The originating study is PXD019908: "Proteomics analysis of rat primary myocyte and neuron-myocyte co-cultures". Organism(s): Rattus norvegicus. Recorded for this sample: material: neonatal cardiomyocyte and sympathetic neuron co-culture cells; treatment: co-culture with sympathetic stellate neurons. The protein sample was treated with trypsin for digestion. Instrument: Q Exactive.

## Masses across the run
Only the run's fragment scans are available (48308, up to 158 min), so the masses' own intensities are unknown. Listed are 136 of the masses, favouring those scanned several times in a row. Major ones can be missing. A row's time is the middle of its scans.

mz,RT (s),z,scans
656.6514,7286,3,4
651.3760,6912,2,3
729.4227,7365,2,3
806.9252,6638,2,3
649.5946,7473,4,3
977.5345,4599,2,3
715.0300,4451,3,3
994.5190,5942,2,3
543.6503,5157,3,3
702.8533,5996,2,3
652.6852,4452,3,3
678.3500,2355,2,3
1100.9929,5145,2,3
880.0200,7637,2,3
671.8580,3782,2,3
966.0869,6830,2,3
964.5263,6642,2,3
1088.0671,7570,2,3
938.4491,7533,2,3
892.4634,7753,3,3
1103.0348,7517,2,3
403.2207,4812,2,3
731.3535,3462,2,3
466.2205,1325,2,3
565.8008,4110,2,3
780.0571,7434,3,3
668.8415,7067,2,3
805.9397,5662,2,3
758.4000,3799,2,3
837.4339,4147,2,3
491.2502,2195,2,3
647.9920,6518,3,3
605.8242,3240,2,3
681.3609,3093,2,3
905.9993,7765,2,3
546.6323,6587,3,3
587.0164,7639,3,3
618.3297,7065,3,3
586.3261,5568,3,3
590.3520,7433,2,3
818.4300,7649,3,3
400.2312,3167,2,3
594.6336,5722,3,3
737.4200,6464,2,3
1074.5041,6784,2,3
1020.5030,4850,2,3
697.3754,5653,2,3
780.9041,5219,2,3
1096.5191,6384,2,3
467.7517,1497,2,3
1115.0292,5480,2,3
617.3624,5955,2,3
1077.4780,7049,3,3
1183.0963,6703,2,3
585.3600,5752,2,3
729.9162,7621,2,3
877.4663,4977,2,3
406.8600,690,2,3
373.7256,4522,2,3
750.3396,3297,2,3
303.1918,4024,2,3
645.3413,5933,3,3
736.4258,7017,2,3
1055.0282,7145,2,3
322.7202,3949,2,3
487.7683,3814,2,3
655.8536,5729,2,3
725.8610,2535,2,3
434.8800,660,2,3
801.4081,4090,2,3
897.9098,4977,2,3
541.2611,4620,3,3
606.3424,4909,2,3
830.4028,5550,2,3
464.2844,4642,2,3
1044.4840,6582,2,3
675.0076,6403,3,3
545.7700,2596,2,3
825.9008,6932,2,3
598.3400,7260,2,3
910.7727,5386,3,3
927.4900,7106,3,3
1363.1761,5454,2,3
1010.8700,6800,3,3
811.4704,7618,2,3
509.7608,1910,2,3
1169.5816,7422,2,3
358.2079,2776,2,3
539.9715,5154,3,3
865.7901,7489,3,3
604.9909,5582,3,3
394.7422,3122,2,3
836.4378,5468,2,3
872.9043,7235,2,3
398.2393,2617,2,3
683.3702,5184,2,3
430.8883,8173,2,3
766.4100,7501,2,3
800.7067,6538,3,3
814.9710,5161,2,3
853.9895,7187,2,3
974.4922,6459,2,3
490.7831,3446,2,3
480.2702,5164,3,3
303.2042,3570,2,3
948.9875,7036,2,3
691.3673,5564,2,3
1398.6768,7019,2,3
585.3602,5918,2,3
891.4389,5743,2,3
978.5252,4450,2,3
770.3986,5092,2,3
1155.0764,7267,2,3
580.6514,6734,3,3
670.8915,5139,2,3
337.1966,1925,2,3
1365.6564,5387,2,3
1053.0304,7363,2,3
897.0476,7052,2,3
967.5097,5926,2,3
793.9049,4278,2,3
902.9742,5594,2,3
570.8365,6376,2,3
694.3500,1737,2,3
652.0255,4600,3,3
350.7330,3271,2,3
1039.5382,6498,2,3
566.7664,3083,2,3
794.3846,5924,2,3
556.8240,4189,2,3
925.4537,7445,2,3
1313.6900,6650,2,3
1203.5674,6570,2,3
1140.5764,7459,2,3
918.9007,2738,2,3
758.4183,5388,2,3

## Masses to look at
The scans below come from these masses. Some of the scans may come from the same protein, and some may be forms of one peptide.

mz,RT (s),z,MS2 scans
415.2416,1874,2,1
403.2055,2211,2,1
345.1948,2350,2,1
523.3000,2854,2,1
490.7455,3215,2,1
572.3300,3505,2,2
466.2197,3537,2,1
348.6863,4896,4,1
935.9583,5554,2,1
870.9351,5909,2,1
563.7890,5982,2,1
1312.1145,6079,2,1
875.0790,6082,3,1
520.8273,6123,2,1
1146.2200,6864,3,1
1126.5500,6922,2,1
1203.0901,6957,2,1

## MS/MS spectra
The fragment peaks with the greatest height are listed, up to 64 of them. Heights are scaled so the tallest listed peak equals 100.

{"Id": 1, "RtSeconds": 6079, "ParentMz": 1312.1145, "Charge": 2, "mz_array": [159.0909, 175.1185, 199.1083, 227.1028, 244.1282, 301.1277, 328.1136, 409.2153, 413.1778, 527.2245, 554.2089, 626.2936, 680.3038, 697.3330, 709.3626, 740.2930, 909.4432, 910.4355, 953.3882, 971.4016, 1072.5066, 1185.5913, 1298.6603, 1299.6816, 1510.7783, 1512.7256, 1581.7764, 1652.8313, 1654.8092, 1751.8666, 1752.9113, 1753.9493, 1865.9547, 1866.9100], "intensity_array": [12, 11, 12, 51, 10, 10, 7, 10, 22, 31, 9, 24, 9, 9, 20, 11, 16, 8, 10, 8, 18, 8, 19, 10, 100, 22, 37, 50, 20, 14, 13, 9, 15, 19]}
Proposed peptide: ESEPEWNVAAPDLLYAEGTAAYAR, 99%
Protein: Prolyl 3-hydroxylase 1 (P3h1, Q9R1J8)
Ions assigned:
ion	m/z
imm W	159.0909
y1	175.1185
int. EP-CO	199.1083
int. EP	227.1028
int. TAA	244.1282
int. WN	301.1277
b3-H2O	328.1136
y3	409.2153
int. PEWN	527.2245
b5-H2O	554.2089
int. PEWNV	626.2936
int. PEWNVA	697.3330
y7	709.3626
b6-H2O	740.2930
y9	909.4432
b8-H2O	953.3882
b8	971.4016
y10	1072.5066
y11	1185.5913
y12	1298.6603
y14	1510.7783
y15	1581.7764
y16	1652.8313
y17	1751.8666
y18	1865.9547

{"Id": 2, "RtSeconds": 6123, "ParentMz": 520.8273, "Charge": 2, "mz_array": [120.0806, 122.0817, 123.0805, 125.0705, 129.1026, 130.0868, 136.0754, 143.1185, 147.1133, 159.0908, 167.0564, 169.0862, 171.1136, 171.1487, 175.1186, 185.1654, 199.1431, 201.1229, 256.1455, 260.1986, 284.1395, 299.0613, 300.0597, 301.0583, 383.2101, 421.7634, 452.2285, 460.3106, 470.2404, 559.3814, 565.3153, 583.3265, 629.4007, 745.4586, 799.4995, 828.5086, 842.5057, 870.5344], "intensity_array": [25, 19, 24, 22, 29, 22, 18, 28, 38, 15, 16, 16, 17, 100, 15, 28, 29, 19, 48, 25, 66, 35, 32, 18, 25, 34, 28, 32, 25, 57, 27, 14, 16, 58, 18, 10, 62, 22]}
Proposed peptide: VVPWVSILK, 99%
Protein: Sialin (Slc17a5, Q5Q0U0)
Ions assigned:
ion	m/z
y1-H2O	129.1026
y1-NH3	130.0868
y1	147.1133
imm W	159.0908
a2	171.1487
b2	199.1431
int. SI	201.1229
int. PW-CO	256.1455
y2	260.1986
int. PW	284.1395
int. VPW	383.2101
y7++	421.7634
y4	460.3106
int. PWVS	470.2404
y5	559.3814
int. PWVSI	583.3265
y6	745.4586
y7	842.5057

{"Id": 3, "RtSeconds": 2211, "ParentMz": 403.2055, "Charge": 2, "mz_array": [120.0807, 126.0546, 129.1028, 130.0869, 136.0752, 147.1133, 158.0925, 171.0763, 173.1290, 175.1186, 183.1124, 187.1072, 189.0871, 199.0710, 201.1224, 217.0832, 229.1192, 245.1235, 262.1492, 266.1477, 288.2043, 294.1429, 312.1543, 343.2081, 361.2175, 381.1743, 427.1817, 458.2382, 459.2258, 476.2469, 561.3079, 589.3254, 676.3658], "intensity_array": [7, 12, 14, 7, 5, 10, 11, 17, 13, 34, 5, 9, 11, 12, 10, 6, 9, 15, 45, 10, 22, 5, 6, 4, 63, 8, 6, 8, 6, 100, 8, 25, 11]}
Proposed peptide: ESLDVSR, 99%
Protein: Prolyl 3-hydroxylase 1 (P3h1, Q9R1J8)
Ions assigned:
ion	m/z
y1-NH3	158.0925
int. SL-CO	173.1290
y1	175.1186
int. SL-H2O	183.1124
int. VS	187.1072
a2	189.0871
b2-H2O	199.0710
int. SL	201.1224
b2	217.0832
int. LD	229.1192
y2-NH3	245.1235
y2	262.1492
b3-H2O	312.1543
y3-H2O	343.2081
y3	361.2175
b4-H2O	427.1817
y4-H2O	458.2382
y4-NH3	459.2258
y4	476.2469
y5	589.3254
y6	676.3658

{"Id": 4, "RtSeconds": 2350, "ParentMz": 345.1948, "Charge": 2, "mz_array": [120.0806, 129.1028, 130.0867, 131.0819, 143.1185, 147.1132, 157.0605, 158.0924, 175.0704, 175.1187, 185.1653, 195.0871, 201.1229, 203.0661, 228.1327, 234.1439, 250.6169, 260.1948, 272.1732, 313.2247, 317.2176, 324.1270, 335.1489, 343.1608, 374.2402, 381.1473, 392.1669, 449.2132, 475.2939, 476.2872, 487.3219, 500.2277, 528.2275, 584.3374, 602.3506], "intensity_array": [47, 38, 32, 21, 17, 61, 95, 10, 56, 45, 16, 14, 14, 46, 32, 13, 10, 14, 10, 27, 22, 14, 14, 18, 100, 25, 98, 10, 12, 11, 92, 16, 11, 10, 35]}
Proposed peptide: SDLGGIK, 99%
Protein: Cathepsin D (Ctsd, P24268)
Ions assigned:
ion	m/z
y1-H2O	129.1028
y1-NH3	130.0867
y1	147.1132
a2	175.0704
b2	203.0661
int. LGG	228.1327
y2	260.1948
y3	317.2176
int. DLGG	343.1608
y4	374.2402
y5	487.3219
y6-H2O	584.3374
y6	602.3506

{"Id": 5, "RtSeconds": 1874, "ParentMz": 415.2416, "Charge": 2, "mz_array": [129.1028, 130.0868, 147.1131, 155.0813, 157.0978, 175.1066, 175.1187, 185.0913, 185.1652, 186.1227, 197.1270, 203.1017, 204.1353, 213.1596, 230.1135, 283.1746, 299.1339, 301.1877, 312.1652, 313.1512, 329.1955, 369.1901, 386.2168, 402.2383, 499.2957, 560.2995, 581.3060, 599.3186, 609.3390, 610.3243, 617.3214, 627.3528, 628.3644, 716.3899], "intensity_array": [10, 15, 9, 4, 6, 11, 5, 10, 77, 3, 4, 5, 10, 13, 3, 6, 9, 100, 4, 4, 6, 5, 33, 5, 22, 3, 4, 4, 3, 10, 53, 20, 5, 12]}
Proposed peptide: LVGGTTPGK, 99%
Protein: Succinate--CoA ligase [ADP/GDP-forming] subunit alpha, mitochondrial (Suclg1, P13086)
Ions assigned:
ion	m/z
y1-H2O	129.1028
y1-NH3	130.0868
y1	147.1131
int. PG	155.0813
int. VG	157.0978
int. TT-CO	175.1066
int. TT-H2O	185.0913
a2	185.1652
y2-H2O	186.1227
int. TT	203.1017
y2	204.1353
b2	213.1596
y3-H2O	283.1746
y3	301.1877
y4	402.2383
y6	560.2995
y7-H2O	599.3186
y7	617.3214
y8	716.3899

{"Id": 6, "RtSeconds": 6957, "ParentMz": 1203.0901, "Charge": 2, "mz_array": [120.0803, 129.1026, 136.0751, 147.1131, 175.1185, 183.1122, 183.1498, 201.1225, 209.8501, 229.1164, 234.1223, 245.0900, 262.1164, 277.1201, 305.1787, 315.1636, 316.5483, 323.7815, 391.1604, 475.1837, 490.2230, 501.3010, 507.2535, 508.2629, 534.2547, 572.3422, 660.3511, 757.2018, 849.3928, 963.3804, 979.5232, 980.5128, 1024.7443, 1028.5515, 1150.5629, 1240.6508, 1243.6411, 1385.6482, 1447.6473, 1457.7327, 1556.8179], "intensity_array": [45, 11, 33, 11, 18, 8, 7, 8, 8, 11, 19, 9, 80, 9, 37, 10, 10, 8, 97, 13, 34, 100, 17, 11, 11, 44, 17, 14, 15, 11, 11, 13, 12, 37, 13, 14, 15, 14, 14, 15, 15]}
Proposed peptide: NFEVMDLVDVNTPDLMAPVSAK, 99%
Protein: Thioredoxin-interacting protein (Txnip, Q5M7W1)
Ions assigned:
ion	m/z
imm F	120.0803
y1-H2O	129.1026
y1	147.1131
y2-NH3	201.1225
int. EV	229.1164
a2	234.1223
b2-NH3	245.0900
b2	262.1164
int. FE	277.1201
y3	305.1787
b3	391.1604
int. EVMD	475.1837
b4	490.2230
y5	501.3010
y6	572.3422
b7	849.3928
y10	1028.5515
y12	1243.6411
y14	1457.7327
y15	1556.8179

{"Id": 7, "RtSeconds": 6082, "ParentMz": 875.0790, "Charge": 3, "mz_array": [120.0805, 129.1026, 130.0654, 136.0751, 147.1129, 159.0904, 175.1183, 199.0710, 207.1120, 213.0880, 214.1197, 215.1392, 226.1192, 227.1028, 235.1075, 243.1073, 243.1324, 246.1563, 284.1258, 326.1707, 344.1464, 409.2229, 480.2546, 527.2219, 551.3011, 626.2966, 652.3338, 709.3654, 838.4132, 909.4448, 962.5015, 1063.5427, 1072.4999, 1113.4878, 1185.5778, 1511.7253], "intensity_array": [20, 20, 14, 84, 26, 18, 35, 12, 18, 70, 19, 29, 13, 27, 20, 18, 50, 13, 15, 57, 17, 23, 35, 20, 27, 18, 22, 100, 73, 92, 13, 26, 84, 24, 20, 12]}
The same neutral mass as scan 1, in a different charge state and at about the same time. The peaks in common include that scan's y1, y3, y7, y9, y10 and y11.
Proposed peptide: ESEPEWNVAAPDLLYAEGTAAYAR, 99%
Protein: Prolyl 3-hydroxylase 1 (P3h1, Q9R1J8)
Ions assigned:
ion	m/z
imm Y	136.0751
imm W	159.0904
y1	175.1183
b2-H2O	199.0710
int. YA-CO	207.1120
int. PD	213.0880
int. NV	214.1197
int. EP	227.1028
int. YA	235.1075
y2	246.1563
int. APD	284.1258
int. PDL	326.1707
y3	409.2229
y4	480.2546
int. PEWN	527.2219
y5	551.3011
int. PEWNV	626.2966
y6	652.3338
y7	709.3654
y8	838.4132
y9	909.4448
y10	1072.4999
b10	1113.4878
y11	1185.5778

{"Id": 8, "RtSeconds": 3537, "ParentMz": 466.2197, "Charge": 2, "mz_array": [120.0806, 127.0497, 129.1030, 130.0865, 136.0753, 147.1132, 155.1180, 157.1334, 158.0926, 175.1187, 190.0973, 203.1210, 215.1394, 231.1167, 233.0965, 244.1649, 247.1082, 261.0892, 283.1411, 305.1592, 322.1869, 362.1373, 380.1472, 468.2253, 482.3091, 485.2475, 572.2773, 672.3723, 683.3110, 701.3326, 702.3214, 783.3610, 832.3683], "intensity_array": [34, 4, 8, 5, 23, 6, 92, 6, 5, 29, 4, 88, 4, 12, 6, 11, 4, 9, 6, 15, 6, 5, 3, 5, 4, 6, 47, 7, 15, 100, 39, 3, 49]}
Proposed peptide: VMESYFR, 99%
Protein: Prolyl 3-hydroxylase 1 (P3h1, Q9R1J8)
Ions assigned:
ion	m/z
imm F	120.0806
imm Y	136.0753
y1-NH3	158.0926
y1	175.1187
a2	203.1210
b2	231.1167
int. ME-CO	233.0965
int. ME	261.0892
y2-NH3	305.1592
y2	322.1869
int. ESY-H2O	362.1373
int. ESY	380.1472
y3-NH3	468.2253
y3	485.2475
y4	572.2773
y5-H2O	683.3110
y5	701.3326
y6	832.3683

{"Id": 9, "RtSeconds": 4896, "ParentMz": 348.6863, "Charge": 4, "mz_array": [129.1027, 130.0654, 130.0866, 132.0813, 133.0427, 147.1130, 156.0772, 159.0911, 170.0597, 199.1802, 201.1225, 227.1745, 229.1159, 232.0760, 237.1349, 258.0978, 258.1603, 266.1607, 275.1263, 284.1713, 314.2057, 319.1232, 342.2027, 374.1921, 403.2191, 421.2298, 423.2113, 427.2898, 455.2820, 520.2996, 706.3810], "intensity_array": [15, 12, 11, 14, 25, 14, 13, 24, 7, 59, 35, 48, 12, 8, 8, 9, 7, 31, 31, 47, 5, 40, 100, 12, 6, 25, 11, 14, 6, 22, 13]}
Proposed peptide: LLDIAC(+57.02)WVHHK, 99%
Protein: Cathepsin D (Ctsd, P24268)
Ions assigned:
ion	m/z
y1-H2O	129.1027
y1-NH3	130.0866
imm C(cam)	133.0427
y1	147.1130
imm W	159.0911
a2	199.1802
int. LD-CO	201.1225
b2	227.1745
int. LD	229.1159
int. AC(+57.02)	232.0760
int. VH	237.1349
y2-H2O	266.1607
int. HH	275.1263
y2	284.1713
a3	314.2057
b3	342.2027
int. VHH	374.1921
y3-H2O	403.2191
y3	421.2298
int. WVH	423.2113
a4	427.2898
b4	455.2820
y4	520.2996
y5	706.3810

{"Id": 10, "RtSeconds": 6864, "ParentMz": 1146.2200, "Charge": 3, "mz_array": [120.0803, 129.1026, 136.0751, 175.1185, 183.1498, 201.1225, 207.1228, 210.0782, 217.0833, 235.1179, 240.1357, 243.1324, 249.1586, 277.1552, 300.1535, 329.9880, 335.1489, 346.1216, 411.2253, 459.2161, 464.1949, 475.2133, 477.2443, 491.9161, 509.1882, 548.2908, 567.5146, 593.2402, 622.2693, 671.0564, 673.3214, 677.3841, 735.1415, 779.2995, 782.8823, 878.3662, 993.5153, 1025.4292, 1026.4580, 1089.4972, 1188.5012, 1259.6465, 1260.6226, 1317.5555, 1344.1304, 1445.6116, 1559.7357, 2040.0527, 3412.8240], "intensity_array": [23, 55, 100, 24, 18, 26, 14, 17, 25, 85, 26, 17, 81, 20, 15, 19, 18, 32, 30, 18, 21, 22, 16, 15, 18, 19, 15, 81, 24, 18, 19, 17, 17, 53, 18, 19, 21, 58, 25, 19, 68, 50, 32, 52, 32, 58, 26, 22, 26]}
Proposed peptide: LYSEEKPLEAVPHLEAALQEYFVADEEC(+57.02)R via the M+1 peak, 80%; else LYSEEKPLEAVPHLEAALQ(+0.98)EYFVADEEC(+57.02)R, 10%
The extra dalton could be deamidation or an isotope peak.
Protein: Prolyl 3-hydroxylase 1 (P3h1, Q9R1J8)
Ions assigned under the best match:
ion	m/z
imm F	120.0803
imm Y	136.0751
y1	175.1185
int. PH-CO	207.1228
int. SE	217.0833
int. PH	235.1179
int. LE	243.1324
a2	249.1586
b2	277.1552
int. EAV	300.1535
y2	335.1489
y5-NH3++	346.1216
int. PLEA	411.2253
y3	464.1949
b4-H2O	475.2133
int. PHLE	477.2443
int. YSEE	509.1882
y4	593.2402
b5	622.2693
y6	779.2995
y7	878.3662
y8	1025.4292
y9	1188.5012
b11	1259.6465
y10	1317.5555
y11	1445.6116

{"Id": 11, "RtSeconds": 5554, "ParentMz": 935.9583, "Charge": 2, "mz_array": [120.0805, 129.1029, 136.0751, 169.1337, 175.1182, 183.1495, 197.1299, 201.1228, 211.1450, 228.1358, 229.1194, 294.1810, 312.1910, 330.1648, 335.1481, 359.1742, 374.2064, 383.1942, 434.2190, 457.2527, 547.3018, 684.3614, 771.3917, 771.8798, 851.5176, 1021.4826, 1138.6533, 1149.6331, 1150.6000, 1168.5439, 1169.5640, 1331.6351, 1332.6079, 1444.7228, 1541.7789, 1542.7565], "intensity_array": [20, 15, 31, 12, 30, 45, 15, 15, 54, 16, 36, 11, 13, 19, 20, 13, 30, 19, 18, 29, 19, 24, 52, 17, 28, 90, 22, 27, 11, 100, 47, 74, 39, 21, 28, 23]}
Proposed peptide: LDTPLYFSYSHLVC(+57.02)R, 99%
Protein: Prolyl 3-hydroxylase 1 (P3h1, Q9R1J8)
Ions assigned:
ion	m/z
imm F	120.0805
imm Y	136.0751
y1	175.1182
int. PL-CO	183.1495
a2	201.1228
int. PL	211.1450
b2	229.1194
int. TPL-H2O	294.1810
int. TPL	312.1910
b3	330.1648
y2	335.1481
int. PLY	374.2064
y3	434.2190
y4	547.3018
y5	684.3614
y6	771.3917
y8	1021.4826
y9	1168.5439
b10-H2O	1169.5640
y10	1331.6351
y11	1444.7228
y12	1541.7789

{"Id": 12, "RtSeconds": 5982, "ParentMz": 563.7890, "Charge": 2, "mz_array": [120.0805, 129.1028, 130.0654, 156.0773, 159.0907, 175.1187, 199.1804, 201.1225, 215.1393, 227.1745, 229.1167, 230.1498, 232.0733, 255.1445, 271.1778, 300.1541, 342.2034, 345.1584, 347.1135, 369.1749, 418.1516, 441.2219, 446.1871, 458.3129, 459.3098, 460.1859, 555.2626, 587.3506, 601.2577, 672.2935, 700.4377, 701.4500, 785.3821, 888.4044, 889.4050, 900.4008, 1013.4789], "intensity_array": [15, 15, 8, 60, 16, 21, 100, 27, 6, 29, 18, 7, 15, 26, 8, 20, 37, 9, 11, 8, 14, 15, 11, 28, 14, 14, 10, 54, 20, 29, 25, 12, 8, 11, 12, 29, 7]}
Relative to scan 9, this peptide measures about 265.15 Da lighter. Shared peaks include that scan's b2 and b3. Moved by the same mass: scan 9's y3 to 156.0773 (y1 here), y4 to 255.1445 (y2 here), y5 to 441.2219 (y3 here).
Proposed peptide: LLDIAC(+57.02)WVH, 99%
Protein: Cathepsin D (Ctsd, P24268)
Ions assigned:
ion	m/z
y1	156.0773
imm W	159.0907
a2	199.1804
int. LD-CO	201.1225
b2	227.1745
int. LD	229.1167
int. AC(+57.02)	232.0733
y2	255.1445
int. DIA	300.1541
b3	342.2034
int. IAC(+57.02)	345.1584
int. AC(+57.02)W	418.1516
y3	441.2219
int. C(+57.02)WV	446.1871
int. DIAC(+57.02)	460.1859
y4	601.2577
y5	672.2935
y6	785.3821
y7	900.4008
y8	1013.4789

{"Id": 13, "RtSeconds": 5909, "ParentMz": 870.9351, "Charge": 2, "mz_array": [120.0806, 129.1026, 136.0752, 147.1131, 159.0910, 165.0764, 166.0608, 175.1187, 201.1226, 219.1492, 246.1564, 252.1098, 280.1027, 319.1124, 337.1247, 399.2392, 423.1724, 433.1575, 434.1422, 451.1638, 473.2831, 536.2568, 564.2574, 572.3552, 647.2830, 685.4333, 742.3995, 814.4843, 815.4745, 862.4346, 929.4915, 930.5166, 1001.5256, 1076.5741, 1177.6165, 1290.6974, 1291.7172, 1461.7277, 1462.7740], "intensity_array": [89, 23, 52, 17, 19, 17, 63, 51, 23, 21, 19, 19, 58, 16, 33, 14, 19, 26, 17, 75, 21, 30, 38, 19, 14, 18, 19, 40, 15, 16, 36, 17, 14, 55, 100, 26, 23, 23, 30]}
Proposed peptide: (+27.99)-HNGNITFDEIVNIAR, 90%
Protein: Large ribosomal subunit protein uL11 (Rpl12, P23358)
Ions assigned:
ion	m/z
imm F	120.0806
b1	166.0608
y1	175.1187
y2	246.1564
a2	252.1098
b2	280.1027
b3-H2O	319.1124
b3	337.1247
a4	423.1724
b4-H2O	433.1575
b4-NH3	434.1422
b4	451.1638
y4	473.2831
a5	536.2568
b5	564.2574
y5	572.3552
b6-H2O	647.2830
y6	685.4333
y7	814.4843
prec-NH3++	862.4346
y8	929.4915
y9	1076.5741
y10	1177.6165
y11	1290.6974

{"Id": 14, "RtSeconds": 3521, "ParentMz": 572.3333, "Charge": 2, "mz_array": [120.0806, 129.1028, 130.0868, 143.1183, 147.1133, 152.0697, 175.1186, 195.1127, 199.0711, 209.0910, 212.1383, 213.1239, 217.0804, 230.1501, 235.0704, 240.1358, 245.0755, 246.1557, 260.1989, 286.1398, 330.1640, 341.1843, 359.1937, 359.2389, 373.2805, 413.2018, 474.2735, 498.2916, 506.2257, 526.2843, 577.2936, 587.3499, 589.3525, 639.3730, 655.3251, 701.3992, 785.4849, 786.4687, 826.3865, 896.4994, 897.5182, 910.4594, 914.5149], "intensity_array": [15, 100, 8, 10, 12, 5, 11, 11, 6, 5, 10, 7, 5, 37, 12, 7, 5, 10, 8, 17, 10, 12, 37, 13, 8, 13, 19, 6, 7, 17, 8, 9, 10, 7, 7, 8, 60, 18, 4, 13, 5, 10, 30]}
Proposed peptide: TKEPVSELLK, 99%
Protein: Cathepsin D (Ctsd, P24268)
Ions assigned:
ion	m/z
y1-H2O	129.1028
y1-NH3	130.0868
y1	147.1133
int. SE-H2O	199.0711
b2-H2O	212.1383
b2-NH3	213.1239
int. SE	217.0804
b2	230.1501
y2	260.1989
int. SEL	330.1640
b3-H2O	341.1843
b3	359.1937
y3	373.2805
int. EPVS	413.2018
int. PVSEL	526.2843
y5	589.3525
int. PVSELL	639.3730
y7	785.4849
y8-H2O	896.4994
y8	914.5149

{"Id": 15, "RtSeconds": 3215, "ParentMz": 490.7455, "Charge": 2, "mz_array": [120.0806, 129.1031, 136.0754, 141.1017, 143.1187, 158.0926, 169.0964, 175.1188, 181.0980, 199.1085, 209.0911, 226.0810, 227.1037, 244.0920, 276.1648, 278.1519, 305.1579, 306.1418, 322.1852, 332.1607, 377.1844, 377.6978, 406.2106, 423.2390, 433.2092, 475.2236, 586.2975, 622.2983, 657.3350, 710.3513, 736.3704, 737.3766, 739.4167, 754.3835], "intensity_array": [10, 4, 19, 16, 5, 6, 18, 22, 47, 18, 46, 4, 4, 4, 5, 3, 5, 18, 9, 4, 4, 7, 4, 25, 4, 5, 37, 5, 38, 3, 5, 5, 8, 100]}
Proposed peptide: EPPAYTFR, 99%
Protein: Prolyl 3-hydroxylase 1 (P3h1, Q9R1J8) (or a close relative)
Ions assigned:
ion	m/z
imm F	120.0806
imm Y	136.0754
int. PA-CO	141.1017
y1-NH3	158.0926
int. PA	169.0964
y1	175.1188
a2	199.1085
b2-H2O	209.0911
b2	227.1037
y2-NH3	305.1579
b3-H2O	306.1418
y2	322.1852
int. PAY	332.1607
b4-H2O	377.1844
y6++	377.6978
y3-NH3	406.2106
y3	423.2390
int. PAYT	433.2092
y4	586.2975
y5	657.3350
y6-H2O	736.3704
y6	754.3835

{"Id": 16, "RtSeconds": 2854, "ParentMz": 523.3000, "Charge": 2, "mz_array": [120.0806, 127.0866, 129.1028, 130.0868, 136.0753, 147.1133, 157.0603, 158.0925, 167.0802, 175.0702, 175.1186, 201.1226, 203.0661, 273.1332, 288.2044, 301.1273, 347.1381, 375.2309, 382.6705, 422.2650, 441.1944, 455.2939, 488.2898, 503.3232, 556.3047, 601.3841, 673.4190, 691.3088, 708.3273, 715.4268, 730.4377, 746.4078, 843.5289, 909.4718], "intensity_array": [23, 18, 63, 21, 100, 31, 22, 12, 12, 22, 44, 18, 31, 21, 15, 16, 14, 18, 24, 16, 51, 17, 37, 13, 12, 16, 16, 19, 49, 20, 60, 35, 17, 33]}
Relative to scan 4, this peptide measures about 356.21 Da heavier. The peaks in common include scan 4's b2 and y1. Shifted by that mass: that scan's y3 to 673.4190 (y6 here), y4 to 730.4377 (y7 here), y5 to 843.5289 (y8 here).
Proposed peptide: SDLGGIKVEK, 90%
Protein: Cathepsin D (Ctsd, P24268)
Ions assigned:
ion	m/z
y1-H2O	129.1028
y1-NH3	130.0868
y1	147.1133
a2	175.0702
b2	203.0661
y3	375.2309
y8++	422.2650
y4	503.3232
y6	673.4190
y7	730.4377
y8	843.5289

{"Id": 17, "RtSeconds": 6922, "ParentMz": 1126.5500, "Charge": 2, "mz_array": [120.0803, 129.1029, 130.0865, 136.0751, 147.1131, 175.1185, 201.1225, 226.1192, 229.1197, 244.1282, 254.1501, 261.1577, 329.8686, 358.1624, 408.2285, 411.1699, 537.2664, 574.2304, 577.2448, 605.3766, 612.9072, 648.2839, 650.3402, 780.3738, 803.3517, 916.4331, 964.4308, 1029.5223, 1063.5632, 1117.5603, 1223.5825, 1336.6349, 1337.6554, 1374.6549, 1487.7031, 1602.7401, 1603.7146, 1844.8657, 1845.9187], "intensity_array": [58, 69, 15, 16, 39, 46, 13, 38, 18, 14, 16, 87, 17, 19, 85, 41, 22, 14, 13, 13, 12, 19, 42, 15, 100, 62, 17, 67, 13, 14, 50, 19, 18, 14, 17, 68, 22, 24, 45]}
Proposed peptide: C(+39.99)LGPPSAHLLSEELDLEFNK, 70%
Protein: Prolyl 3-hydroxylase 1 (P3h1, Q9R1J8), if the peptide is right
Ions assigned:
ion	m/z
imm F	120.0803
y1-H2O	129.1029
y1-NH3	130.0865
y1	147.1131
int. LS	201.1225
int. LD	229.1197
y2-NH3	244.1282
y2	261.1577
int. ELD	358.1624
y3	408.2285
b4	411.1699
y4	537.2664
b6-H2O	577.2448
b7-H2O	648.2839
y5	650.3402
b8	803.3517
b9	916.4331
b10	1029.5223
prec-H2O++	1117.5603
y10	1223.5825
b13	1374.6549
b14	1487.7031
b15	1602.7401
b17	1844.8657

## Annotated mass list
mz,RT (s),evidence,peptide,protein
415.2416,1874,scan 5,LVGGTTPGK,Suclg1
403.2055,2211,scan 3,ESLDVSR,P3h1
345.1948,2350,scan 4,SDLGGIK,Ctsd
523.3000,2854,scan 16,SDLGGIKVEK,Ctsd
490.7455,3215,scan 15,EPPAYTFR,P3h1 (or a close relative)
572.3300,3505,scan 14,TKEPVSELLK,Ctsd
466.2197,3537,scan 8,VMESYFR,P3h1
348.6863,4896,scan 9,LLDIAC(+57.02)WVHHK,Ctsd
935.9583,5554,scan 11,LDTPLYFSYSHLVC(+57.02)R,P3h1
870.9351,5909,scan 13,(+27.99)-HNGNITFDEIVNIAR,Rpl12
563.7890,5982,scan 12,LLDIAC(+57.02)WVH,Ctsd
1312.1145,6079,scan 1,ESEPEWNVAAPDLLYAEGTAAYAR,P3h1
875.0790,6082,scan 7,ESEPEWNVAAPDLLYAEGTAAYAR,P3h1
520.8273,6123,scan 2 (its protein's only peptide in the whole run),VVPWVSILK,Slc17a5 (rests on one peptide)
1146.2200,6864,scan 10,LYSEEKPLEAVPHLEAALQEYFVADEEC(+57.02)R via the M+1 peak (uncertain),P3h1
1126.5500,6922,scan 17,C(+39.99)LGPPSAHLLSEELDLEFNK (uncertain),"P3h1, if the peptide is right"
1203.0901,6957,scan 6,NFEVMDLVDVNTPDLMAPVSAK,Txnip

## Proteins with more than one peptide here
- Scans 1, 3, 7, 8, 10, 11 and 15: 6 peptides of Prolyl 3-hydroxylase 1 (P3h1, Q9R1J8). These scans cover residues 15-38, 207-235, 430-436, 540-561 and 595-602 of its 728 residues. 1 of the peptides could also come from a close relative. Scan 17 may belong here too.
- Scans 4, 9, 12, 14 and 16: 5 peptides of Cathepsin D (Ctsd, P24268). These scans cover residues 63-72, 112-122 and 162-171 of its 407 residues.